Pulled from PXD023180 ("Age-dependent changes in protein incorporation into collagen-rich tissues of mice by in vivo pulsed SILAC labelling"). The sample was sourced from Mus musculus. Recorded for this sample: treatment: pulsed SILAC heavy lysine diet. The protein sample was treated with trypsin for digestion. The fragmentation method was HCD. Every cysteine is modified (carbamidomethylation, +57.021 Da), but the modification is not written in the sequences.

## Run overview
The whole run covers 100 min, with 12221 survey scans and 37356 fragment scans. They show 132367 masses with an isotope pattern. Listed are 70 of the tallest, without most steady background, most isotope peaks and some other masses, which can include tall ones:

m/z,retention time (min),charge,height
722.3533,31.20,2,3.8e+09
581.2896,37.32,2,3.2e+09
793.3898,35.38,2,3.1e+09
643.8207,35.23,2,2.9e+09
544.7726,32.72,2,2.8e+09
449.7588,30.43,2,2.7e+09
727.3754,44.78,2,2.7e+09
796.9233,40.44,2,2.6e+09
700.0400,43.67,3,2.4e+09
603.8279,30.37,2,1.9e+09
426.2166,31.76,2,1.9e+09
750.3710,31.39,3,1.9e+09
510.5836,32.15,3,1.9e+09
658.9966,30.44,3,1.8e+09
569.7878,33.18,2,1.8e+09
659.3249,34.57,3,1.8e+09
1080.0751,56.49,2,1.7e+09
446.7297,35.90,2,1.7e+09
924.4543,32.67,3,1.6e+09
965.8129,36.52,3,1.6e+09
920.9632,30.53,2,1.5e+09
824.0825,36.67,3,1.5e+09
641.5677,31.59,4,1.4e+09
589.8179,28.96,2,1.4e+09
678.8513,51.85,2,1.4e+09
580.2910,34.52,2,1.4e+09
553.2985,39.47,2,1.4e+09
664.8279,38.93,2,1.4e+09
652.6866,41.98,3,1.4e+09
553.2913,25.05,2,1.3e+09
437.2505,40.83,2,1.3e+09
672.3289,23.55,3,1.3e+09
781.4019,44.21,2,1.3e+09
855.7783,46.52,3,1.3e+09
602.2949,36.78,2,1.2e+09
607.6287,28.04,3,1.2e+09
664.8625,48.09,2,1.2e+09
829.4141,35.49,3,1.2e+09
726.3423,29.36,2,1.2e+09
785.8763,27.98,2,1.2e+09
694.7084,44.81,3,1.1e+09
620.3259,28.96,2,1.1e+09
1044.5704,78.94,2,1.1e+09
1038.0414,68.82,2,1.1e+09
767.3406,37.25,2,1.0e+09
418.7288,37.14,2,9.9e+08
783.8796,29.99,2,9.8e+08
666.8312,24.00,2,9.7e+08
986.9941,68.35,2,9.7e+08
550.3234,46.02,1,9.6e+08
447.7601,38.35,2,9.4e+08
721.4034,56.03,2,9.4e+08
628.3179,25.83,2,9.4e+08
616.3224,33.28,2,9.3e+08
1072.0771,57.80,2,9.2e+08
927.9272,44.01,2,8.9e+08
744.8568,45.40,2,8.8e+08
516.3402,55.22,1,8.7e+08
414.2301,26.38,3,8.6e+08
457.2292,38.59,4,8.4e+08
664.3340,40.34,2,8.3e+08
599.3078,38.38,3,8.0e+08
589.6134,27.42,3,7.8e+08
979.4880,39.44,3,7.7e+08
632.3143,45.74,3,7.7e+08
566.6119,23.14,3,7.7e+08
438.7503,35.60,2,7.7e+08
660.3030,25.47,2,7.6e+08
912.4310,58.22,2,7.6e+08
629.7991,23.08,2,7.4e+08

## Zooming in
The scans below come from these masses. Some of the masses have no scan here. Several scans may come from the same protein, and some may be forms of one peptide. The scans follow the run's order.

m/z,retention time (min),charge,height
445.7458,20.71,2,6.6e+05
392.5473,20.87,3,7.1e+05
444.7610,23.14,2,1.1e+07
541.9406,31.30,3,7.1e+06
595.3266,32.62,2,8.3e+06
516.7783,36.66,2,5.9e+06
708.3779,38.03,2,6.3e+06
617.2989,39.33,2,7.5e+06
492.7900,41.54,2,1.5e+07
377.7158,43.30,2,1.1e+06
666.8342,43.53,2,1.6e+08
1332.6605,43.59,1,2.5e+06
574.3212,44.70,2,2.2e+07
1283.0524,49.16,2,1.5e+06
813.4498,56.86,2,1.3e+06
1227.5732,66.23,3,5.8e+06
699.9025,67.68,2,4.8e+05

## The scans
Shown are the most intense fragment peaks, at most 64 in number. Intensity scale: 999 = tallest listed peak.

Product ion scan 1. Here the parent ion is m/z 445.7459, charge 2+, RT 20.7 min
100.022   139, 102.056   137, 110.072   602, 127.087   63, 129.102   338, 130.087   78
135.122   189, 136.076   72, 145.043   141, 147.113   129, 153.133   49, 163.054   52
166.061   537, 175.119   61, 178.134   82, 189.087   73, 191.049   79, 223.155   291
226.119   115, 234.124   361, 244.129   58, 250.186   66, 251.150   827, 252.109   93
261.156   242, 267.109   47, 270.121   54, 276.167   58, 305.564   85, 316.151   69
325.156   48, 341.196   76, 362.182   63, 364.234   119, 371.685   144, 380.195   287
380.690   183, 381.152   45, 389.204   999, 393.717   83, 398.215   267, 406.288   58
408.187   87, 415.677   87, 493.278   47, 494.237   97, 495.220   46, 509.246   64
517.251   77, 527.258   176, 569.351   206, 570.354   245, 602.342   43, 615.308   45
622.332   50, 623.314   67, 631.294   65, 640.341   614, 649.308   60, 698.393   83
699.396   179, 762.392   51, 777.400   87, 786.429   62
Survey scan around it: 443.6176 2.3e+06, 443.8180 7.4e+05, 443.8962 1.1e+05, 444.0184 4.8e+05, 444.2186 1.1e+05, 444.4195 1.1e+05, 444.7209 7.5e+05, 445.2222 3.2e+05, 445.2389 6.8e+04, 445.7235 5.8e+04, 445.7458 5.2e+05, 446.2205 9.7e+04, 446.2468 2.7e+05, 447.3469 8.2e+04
Identified fragments: y1 147.11, y2 261.16, y3 398.22, y4 527.26, y5 640.34, y6 777.40, y6²⁺ 389.20, b2 251.15, b3 364.23, b4 493.28, y1-H2O 129.10, y1-NH3 130.09, y2-NH3 244.13, y4-H2O 509.25, y5-H2O 622.33, y5-NH3 623.31, y6-H2O²⁺ 380.20, y6-NH3²⁺ 380.69, a2 223.16, internal HN 252.11, internal EH 267.11, internal EHN 381.15, internal LEHN 494.24, internal HLEH 517.25, immonium E 102.06, immonium H 110.07
Match: IHLEHNK
P(correct): 99%
From: Asporin (Aspn, Q99MQ4)

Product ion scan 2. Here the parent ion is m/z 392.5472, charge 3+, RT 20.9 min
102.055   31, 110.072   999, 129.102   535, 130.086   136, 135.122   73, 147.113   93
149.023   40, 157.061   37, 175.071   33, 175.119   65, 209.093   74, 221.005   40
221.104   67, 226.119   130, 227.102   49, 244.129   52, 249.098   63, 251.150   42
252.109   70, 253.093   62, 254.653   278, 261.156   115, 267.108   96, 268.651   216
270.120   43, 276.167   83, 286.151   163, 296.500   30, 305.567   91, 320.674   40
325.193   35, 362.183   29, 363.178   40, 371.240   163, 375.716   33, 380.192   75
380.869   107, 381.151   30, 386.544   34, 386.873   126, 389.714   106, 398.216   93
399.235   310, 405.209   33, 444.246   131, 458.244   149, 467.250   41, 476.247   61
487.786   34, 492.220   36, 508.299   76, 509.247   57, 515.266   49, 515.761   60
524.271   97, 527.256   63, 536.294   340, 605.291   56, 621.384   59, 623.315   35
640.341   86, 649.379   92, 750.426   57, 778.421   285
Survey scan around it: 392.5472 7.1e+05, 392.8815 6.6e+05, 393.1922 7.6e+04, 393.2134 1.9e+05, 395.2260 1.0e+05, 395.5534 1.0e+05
Compared with scan 1, the neutral mass is about 285.14 Da heavier. Shared peaks include that scan's y1, y2, y3, y4 and y5. Moved by the same mass: that scan's b2 to 536.29 (b4 here), b3 to 649.38 (b5 here), b4 to 778.42 (b6 here).
Identified fragments: y1 147.11, y2 261.16, y3 398.22, y4 527.26, y5 640.34, y5²⁺ 320.67, b2 286.15, b3 399.24, b4 536.29, b4²⁺ 268.65, b5 649.38, b5²⁺ 325.19, b6 778.42, b6²⁺ 389.71, b7²⁺ 458.24, b8²⁺ 515.27, y1-H2O 129.10, y1-NH3 130.09, y2-NH3 244.13, y4-H2O 509.25, y5-NH3 623.32, a3 371.24, a4 508.30, a5 621.38, a6 750.43, parent-H2O³⁺ 386.54, parent-NH3³⁺ 386.87, internal EH-H2O 249.10, internal IH 251.15, internal HN 252.11, internal EH 267.11, internal EIH-H2O 362.18, internal EIH 380.19, internal EHN 381.15, immonium E 102.06, immonium H 110.07
Match: REIHLEHNK
P(correct): 99%
From: Asporin (Aspn, Q99MQ4)

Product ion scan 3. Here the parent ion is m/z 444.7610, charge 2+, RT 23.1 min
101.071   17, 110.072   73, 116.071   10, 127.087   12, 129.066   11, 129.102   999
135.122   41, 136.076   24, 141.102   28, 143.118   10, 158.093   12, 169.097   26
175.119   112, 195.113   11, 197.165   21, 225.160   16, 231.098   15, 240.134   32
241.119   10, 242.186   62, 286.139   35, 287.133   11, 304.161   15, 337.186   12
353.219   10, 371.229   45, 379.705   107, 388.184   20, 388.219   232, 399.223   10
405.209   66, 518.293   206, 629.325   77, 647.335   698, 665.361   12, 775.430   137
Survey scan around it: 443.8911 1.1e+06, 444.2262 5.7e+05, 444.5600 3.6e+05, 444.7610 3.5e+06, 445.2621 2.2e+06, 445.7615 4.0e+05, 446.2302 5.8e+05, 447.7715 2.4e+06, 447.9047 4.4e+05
Identified fragments: y1 175.12, y2 304.16, y3 405.21, y4 518.29, y5 647.34, y6 775.43, y6²⁺ 388.22, b2 242.19, b3 371.23, y1-NH3 158.09, y2-NH3 287.13, y3-NH3 388.18, y5-H2O 629.33, y6-NH3²⁺ 379.71, b2-NH3 225.16, b3-H2O 353.22, internal TE 231.10
Match: IKELTER
P(correct): 90%

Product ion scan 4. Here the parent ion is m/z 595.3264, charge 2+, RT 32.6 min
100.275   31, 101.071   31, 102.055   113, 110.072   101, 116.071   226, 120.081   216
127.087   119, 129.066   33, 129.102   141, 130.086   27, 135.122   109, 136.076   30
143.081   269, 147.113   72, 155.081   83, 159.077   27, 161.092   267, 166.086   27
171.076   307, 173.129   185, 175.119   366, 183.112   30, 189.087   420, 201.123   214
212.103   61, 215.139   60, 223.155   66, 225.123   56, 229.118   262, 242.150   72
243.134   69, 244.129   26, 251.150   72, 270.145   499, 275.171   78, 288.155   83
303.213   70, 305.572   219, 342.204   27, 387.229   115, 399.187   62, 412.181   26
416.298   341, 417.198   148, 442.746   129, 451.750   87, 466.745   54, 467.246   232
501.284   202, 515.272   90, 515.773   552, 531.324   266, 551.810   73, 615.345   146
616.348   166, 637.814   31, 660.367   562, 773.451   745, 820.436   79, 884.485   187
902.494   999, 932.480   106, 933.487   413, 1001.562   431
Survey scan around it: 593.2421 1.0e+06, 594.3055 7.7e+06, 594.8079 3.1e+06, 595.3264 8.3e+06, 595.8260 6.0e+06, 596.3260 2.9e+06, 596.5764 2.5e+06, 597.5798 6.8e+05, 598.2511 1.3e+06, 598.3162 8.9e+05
Identified fragments: y1 175.12, y2 303.21, y3 416.30, y4 531.32, y5 660.37, y6 773.45, y6²⁺ 387.23, y7 902.49, y7²⁺ 451.75, y8 1001.56, y8²⁺ 501.28, y9²⁺ 551.81, b2 189.09, b3 288.16, b4 417.20, y7-H2O 884.49, y7-H2O²⁺ 442.75, b2-H2O 171.08, b3-H2O 270.15, b4-H2O 399.19, a2 161.09, internal TV-CO 173.13, internal TV-H2O 183.11, internal TV 201.12, internal EL-CO 215.14, internal EL-H2O 225.12, internal VE 229.12, internal EL 243.13, internal VEL 342.20, immonium E 102.06
Match: STVELEDLKR
P(correct): 99%
From: Asporin (Aspn, Q99MQ4)

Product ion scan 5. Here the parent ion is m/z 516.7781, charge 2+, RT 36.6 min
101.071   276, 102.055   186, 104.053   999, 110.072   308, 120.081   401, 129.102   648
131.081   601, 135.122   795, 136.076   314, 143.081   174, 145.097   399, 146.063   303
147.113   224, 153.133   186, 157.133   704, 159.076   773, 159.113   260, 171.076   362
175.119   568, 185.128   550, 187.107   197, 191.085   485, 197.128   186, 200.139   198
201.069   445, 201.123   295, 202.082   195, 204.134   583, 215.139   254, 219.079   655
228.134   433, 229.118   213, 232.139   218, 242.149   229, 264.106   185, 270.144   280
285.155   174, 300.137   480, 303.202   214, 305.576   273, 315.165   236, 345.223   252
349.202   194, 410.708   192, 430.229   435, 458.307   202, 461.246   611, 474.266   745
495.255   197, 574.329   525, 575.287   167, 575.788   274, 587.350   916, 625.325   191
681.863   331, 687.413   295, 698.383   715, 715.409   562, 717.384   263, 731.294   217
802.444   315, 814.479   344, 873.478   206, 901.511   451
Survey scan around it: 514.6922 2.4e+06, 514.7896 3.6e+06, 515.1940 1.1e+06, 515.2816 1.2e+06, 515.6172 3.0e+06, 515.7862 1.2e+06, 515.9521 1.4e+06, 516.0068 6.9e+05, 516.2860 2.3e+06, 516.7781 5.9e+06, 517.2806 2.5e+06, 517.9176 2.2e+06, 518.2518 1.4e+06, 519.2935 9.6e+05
Identified fragments: y1 147.11, y2 204.13, y3 303.20, y5 474.27, y6 587.35, y7 715.41, y8 814.48, y9 901.51, b2 219.08, y1-H2O 129.10, y2-NH3 187.11, y7-NH3 698.38, b2-H2O 201.07, b3-H2O 300.14, a2 191.09, internal LGN 285.16, internal SVQ 315.17, immonium Q 101.07, immonium M 104.05
Match: MSVQLGNVGK
P(correct): 99%
From: Asporin (Aspn, Q99MQ4)

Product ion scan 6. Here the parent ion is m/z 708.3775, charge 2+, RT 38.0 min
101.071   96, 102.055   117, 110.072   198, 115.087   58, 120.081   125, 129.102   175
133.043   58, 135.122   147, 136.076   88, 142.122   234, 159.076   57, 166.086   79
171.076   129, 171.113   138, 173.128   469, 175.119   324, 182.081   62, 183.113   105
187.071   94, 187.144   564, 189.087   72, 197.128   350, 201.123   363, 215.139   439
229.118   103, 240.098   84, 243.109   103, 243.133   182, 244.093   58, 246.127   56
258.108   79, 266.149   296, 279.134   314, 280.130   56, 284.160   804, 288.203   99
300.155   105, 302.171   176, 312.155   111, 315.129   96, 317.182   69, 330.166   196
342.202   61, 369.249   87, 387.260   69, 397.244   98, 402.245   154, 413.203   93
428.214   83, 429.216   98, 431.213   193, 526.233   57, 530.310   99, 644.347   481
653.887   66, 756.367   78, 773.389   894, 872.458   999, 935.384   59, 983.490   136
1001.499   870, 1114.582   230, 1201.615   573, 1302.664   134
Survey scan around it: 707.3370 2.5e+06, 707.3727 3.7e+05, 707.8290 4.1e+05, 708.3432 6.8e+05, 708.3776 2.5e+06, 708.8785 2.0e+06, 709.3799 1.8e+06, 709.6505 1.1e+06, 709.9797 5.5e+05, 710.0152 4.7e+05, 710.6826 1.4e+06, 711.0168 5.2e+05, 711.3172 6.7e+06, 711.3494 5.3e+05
Identified fragments: y1 175.12, y2 288.20, y3 402.25, y5 644.35, y6 773.39, y7 872.46, y8 1001.50, y9 1114.58, y10 1201.62, y11 1302.66, b2 215.14, b3 302.17, y6-NH3 756.37, y8-H2O 983.49, b2-H2O 197.13, b3-H2O 284.16, b4-H2O 397.24, a2 187.14, internal TS-H2O 171.08, internal SL-CO 173.13, internal SL-H2O 183.11, internal TS 189.09, internal SL 201.12, internal EV 229.12, internal NQ 243.11, internal LE 243.13, internal EN 244.09, internal SLE-H2O 312.16, internal SLE 330.17, internal LEV 342.20, internal TSLE 431.21, immonium Q 101.07, immonium E 102.06
Match: ITSLEVENQNLR
P(correct): 99%
From: Elongation factor 1-delta (Eef1d, P57776)

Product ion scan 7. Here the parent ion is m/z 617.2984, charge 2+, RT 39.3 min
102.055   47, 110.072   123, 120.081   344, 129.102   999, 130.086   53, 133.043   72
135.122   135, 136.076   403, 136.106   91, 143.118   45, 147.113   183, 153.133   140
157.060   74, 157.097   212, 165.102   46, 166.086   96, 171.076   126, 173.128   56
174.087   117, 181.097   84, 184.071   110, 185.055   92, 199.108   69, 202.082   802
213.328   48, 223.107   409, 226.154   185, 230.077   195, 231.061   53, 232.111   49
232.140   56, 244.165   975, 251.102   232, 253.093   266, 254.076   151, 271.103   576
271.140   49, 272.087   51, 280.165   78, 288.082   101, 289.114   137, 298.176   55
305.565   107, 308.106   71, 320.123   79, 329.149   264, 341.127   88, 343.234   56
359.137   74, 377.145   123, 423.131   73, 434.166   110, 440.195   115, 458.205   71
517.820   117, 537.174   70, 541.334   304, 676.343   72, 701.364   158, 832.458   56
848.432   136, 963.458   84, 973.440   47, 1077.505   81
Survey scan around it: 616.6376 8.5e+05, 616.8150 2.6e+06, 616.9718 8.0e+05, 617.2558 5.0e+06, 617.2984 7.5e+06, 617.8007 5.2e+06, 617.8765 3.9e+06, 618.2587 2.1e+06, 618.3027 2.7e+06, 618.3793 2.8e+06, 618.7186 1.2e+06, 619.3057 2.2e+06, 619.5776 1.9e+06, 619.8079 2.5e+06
Identified fragments: y1 147.11, y2 244.17, y3 343.23, y5 541.33, y6 701.36, y7 848.43, y8 963.46, y9 1077.51, b2 157.10, b3 271.14, y1-NH3 130.09, y2-H2O 226.15, a2 129.10, internal PTV-H2O 280.17, internal PTV 298.18, internal CPT-H2O 341.13, internal CPT 359.14, internal NDF 377.15, internal DFC 423.13, internal CPTV 458.21, internal NDFC 537.17, immonium F 120.08, immonium C(cam) 133.04
Match: GVNDFCPTVPK
P(correct): 99%
From: Asporin (Aspn, Q99MQ4)

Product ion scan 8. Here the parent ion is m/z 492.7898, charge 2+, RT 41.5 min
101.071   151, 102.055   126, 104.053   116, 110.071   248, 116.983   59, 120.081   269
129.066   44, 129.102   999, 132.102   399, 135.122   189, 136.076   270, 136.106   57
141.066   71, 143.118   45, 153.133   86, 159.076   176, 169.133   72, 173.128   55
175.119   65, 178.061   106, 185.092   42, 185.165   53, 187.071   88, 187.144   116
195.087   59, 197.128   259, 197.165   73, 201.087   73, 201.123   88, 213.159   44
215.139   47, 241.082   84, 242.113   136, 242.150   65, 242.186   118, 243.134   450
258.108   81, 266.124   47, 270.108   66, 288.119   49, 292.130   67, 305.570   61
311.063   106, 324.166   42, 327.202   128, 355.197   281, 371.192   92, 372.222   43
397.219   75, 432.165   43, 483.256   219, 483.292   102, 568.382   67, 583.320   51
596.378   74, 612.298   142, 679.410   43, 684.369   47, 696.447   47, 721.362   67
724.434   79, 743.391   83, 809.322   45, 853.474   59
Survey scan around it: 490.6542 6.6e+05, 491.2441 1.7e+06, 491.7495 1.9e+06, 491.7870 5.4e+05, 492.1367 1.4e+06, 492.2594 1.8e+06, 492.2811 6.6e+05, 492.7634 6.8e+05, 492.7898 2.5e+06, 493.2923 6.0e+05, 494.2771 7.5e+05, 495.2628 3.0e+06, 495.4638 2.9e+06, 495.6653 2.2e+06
Identified fragments: y1 132.10, y7 743.39, b2 242.19, b5 483.29, b5²⁺ 242.15, b6 596.38, b7 724.43, b8 853.47, y2-H2O 243.13, y3-H2O 371.19, a6 568.38, immonium Q 101.07, immonium E 102.06
Match: KIPSGLQEL
P(correct): 98%
From: Asporin (Aspn, Q99MQ4)

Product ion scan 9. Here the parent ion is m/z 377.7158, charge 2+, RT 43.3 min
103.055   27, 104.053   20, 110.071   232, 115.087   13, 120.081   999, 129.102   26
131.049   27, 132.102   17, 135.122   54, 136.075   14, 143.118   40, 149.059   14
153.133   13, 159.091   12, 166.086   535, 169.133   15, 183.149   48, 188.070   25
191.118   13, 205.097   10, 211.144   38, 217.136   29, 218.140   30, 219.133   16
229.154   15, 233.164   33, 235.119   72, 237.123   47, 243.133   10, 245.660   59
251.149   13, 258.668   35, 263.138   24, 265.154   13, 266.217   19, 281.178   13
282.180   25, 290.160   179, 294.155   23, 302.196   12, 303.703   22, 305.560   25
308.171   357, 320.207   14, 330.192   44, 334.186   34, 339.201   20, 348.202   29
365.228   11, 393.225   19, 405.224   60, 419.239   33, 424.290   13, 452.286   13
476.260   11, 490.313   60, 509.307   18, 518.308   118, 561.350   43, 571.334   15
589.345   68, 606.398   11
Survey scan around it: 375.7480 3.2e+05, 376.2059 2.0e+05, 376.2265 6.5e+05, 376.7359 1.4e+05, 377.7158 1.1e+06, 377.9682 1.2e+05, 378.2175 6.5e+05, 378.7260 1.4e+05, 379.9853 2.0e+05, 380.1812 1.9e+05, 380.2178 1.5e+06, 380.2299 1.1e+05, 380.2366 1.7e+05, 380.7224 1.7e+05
Identified fragments: y1 166.09, y2 237.12, b3 308.17, b4 405.22, b5 518.31, b6 589.35, b3-H2O 290.16, b6-H2O 571.33, a2 143.12, a5 490.31, a6 561.35, internal PL-CO 183.15, internal PL 211.14, internal HP 235.12, internal IH 251.15, internal PLA 282.18, internal IHP 348.20, internal HPLA 419.24, immonium H 110.07, immonium F 120.08
Match: GIHPLAF
P(correct): 75%
Alternatives: other - 25%
From: Podocan (Podn, Q7TQ62), if the peptide is right

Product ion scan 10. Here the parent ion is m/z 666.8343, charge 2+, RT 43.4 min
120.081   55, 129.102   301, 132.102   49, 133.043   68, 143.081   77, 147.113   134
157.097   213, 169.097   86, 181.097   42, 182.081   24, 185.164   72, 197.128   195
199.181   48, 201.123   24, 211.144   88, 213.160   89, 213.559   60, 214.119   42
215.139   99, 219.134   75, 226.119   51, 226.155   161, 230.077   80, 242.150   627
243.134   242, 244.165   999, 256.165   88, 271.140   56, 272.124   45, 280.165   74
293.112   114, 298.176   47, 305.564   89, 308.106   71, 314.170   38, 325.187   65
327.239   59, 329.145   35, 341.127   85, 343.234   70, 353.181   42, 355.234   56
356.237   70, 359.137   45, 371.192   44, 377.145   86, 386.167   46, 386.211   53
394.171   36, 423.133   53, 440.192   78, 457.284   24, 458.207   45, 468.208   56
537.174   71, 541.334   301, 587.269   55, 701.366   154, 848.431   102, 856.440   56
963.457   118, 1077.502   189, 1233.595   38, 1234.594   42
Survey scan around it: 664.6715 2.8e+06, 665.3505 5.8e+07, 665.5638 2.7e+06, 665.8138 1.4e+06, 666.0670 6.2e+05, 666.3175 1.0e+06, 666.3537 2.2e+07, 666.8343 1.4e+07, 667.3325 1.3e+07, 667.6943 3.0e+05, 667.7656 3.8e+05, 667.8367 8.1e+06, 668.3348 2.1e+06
Compared with scan 7, this peptide measures about 99.07 Da heavier. Recurring here: scan 7's y1, y2, y3, y5, y6, y7, y8 and y9. Moved by the same mass: scan 7's b2 to 256.17 (b3 here).
Identified fragments: y1 147.11, y2 244.17, y3 343.23, y5 541.33, y6 701.37, y7 848.43, y8 963.46, y9 1077.50, y11 1233.60, b2 157.10, b3 256.17, y2-H2O 226.16, b4-NH3 353.18, b5-NH3 468.21, a2 129.10, internal VP 197.13, internal TV 201.12, internal VN 214.12, internal ND 230.08, internal GVN 271.14, internal PTV-H2O 280.17, internal PTV 298.18, internal FC 308.11, internal VND 329.15, internal CPT-H2O 341.13, internal CPT 359.14, internal NDF 377.15, internal GVND 386.17, internal DFC 423.13, internal CPTV 458.21, internal NDFC 537.17, immonium F 120.08, immonium C(cam) 133.04, y11+i 1234.59
Match: VGVNDFCPTVPK
P(correct): 99%
From: Asporin (Aspn, Q99MQ4)

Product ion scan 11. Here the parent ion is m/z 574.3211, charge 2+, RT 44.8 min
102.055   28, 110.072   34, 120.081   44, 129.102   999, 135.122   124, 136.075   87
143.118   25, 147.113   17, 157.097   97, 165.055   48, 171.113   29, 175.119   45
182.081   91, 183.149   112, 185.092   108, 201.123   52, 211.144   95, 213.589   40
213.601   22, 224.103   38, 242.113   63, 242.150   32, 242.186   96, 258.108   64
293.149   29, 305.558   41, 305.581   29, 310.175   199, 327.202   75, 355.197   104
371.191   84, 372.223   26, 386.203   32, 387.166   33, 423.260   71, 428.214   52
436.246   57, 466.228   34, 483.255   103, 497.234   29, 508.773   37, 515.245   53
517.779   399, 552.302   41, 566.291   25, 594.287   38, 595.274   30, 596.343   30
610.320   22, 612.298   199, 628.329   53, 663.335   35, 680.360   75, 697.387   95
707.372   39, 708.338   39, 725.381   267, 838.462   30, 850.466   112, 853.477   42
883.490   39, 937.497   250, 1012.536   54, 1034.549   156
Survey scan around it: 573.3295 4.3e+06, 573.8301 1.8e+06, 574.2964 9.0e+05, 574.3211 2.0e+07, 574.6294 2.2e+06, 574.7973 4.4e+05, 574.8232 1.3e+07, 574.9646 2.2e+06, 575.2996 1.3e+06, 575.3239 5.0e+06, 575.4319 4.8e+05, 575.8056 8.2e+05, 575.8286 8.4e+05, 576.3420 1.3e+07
Identified fragments: y1 182.08, y2 310.18, y3 423.26, y4 552.30, y5 680.36, y7 850.47, y8 937.50, y9 1034.55, y9²⁺ 517.78, b2 211.14, b4 355.20, b6 596.34, b7 725.38, b8 838.46, y2-NH3 293.15, y5-NH3 663.34, y9-H2O²⁺ 508.77, b7-H2O 707.37, a2 183.15, a4 327.20, a7 697.39, internal GL-CO 143.12, internal PS-CO 157.10, internal GL 171.11, internal PS 185.09, internal PSG-H2O 224.10, internal PSG 242.11, internal LQ 242.15, internal LK 242.19, internal QE 258.11, internal LQE 371.19, internal SGLQ 386.20, internal GLQE 428.21, internal PSGLQ 483.26, internal PSGLQE 612.30, immonium E 102.06, immonium Y 136.08
Match: IPSGLQELKY
P(correct): 99%
From: Asporin (Aspn, Q99MQ4)

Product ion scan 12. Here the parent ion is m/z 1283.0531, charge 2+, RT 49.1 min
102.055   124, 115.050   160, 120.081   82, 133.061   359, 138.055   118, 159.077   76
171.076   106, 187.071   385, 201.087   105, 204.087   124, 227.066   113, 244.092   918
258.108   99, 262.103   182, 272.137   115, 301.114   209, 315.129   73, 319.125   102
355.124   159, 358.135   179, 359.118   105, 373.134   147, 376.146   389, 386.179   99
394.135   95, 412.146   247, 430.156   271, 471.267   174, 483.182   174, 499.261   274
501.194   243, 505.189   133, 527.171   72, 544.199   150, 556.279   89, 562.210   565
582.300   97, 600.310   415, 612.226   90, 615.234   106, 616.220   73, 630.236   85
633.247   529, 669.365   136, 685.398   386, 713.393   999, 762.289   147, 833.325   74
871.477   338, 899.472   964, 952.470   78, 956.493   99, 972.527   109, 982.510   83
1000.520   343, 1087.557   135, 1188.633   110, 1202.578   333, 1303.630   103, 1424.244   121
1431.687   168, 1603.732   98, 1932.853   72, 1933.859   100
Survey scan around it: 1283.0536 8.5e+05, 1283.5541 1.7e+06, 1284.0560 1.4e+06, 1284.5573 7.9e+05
Identified fragments: y1 133.06, y2 262.10, y3 319.13, y4 376.15, y5 505.19, y6 562.21, y7 633.25, y8 762.29, y9 833.33, b2 272.14, b3 386.18, b4 499.26, b5 600.31, b6 713.39, b7 899.47, b8 1000.52, b9 1087.56, b10 1202.58, b11 1303.63, b12 1431.69, b14 1603.73, b17 1932.85, y1-H2O 115.05, y2-H2O 244.09, y3-H2O 301.11, y4-H2O 358.14, y4-NH3 359.12, y6-H2O 544.20, y7-H2O 615.23, y7-NH3 616.22, b5-H2O 582.30, b8-H2O 982.51, a4 471.27, a6 685.40, a7 871.48, a8 972.53, internal GE-CO 159.08, internal GE 187.07, internal EA 201.09, internal EAG 258.11, internal AGEG 315.13, internal GDEA 373.13, internal QGDE 430.16, immonium E 102.06, b17+i 1933.86
Match: RDNLTLWTSDTQGDEAEAGEGGEN
P(correct): 99%
From: 14-3-3 protein zeta/delta (Ywhaz, P63101)

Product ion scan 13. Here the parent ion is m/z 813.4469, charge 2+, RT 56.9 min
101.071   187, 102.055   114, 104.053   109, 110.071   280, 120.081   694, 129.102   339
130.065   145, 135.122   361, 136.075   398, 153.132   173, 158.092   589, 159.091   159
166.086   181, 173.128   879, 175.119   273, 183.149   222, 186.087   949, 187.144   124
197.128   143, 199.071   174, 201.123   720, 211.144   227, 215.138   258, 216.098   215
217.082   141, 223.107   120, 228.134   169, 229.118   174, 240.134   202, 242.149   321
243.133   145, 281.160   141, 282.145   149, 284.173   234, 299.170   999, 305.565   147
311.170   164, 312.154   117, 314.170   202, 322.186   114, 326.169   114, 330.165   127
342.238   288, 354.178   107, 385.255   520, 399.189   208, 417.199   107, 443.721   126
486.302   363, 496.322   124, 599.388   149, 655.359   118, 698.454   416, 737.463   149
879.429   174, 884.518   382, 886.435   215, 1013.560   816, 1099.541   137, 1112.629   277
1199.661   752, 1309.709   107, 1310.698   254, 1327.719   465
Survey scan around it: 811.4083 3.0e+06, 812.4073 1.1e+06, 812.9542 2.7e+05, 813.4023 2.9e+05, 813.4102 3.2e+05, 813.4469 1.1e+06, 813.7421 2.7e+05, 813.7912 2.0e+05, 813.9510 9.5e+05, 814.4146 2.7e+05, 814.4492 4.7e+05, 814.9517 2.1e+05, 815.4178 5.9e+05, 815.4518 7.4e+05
Identified fragments: y1 175.12, y3 385.26, y4 486.30, y5 599.39, y6 698.45, y8 884.52, y9 1013.56, y10 1112.63, y11 1199.66, y12 1327.72, b2 186.09, b3 299.17, y12-H2O 1309.71, y12-NH3 1310.70, y12-H2O²⁺ 655.36, b3-H2O 281.16, b3-NH3 282.15, a2 158.09, internal PI-CO 183.15, internal LT-CO 187.14, internal LT-H2O 197.13, internal VE-CO 201.12, internal PI 211.14, internal LT 215.14, internal QS 216.10, internal VE 229.12, internal IQ 242.15, immonium Q 101.07, immonium E 102.06
Match: NAIQSVEADVLTPIR
P(correct): 99%
From: Podocan (Podn, Q7TQ62)

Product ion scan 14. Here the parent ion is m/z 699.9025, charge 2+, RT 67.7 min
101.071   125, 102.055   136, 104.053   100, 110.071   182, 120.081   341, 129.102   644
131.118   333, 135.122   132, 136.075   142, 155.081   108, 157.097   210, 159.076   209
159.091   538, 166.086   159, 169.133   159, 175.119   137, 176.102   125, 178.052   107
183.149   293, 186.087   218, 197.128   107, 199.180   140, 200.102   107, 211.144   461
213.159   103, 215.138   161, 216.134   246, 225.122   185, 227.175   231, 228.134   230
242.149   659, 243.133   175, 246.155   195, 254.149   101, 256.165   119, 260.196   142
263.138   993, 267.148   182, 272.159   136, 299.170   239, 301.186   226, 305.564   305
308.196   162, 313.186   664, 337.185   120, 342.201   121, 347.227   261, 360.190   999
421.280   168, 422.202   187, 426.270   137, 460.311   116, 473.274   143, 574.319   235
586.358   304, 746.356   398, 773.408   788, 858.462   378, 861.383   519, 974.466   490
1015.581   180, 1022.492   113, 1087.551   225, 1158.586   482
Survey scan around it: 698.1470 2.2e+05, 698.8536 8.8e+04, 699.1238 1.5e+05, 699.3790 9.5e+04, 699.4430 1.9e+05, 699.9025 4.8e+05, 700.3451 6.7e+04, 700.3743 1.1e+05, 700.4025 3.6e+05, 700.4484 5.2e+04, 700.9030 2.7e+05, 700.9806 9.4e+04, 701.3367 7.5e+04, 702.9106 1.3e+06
Identified fragments: y2 260.20, y3 347.23, y4 460.31, y9 1015.58, b2 157.10, b3 256.17, a2 129.10, immonium Q 101.07
Match: GVVQDLQQAISKL
P(correct): 75%
Alternatives: other - 25%
From: Elongation factor 1-delta (Eef1d, P57776), if the peptide is right

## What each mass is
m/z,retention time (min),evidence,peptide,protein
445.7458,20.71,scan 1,IHLEHNK,Aspn
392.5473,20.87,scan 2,REIHLEHNK,Aspn
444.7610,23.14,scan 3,IKELTER,-
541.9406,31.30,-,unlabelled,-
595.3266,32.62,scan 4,STVELEDLKR,Aspn
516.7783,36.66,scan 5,MSVQLGNVGK,Aspn
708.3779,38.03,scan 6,ITSLEVENQNLR,Eef1d
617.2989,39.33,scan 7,GVNDFCPTVPK,Aspn
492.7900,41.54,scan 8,KIPSGLQEL,Aspn
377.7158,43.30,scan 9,GIHPLAF (uncertain),"Podn, if the peptide is right"
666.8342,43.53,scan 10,VGVNDFCPTVPK,Aspn
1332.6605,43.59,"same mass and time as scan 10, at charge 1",VGVNDFCPTVPK,Aspn
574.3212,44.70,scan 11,IPSGLQELKY,Aspn
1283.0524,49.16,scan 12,RDNLTLWTSDTQGDEAEAGEGGEN,Ywhaz
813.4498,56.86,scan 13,NAIQSVEADVLTPIR,Podn
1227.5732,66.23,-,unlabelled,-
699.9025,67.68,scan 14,GVVQDLQQAISKL (uncertain),"Eef1d, if the peptide is right"

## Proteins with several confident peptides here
- Scans 1, 2, 4, 5, 7, 8, 10 and 11: 8 peptides of Asporin (Aspn, Q99MQ4). These scans cover residues 247-256, 285-293, 296-306, 320-331 and 364-373 of its 373 residues.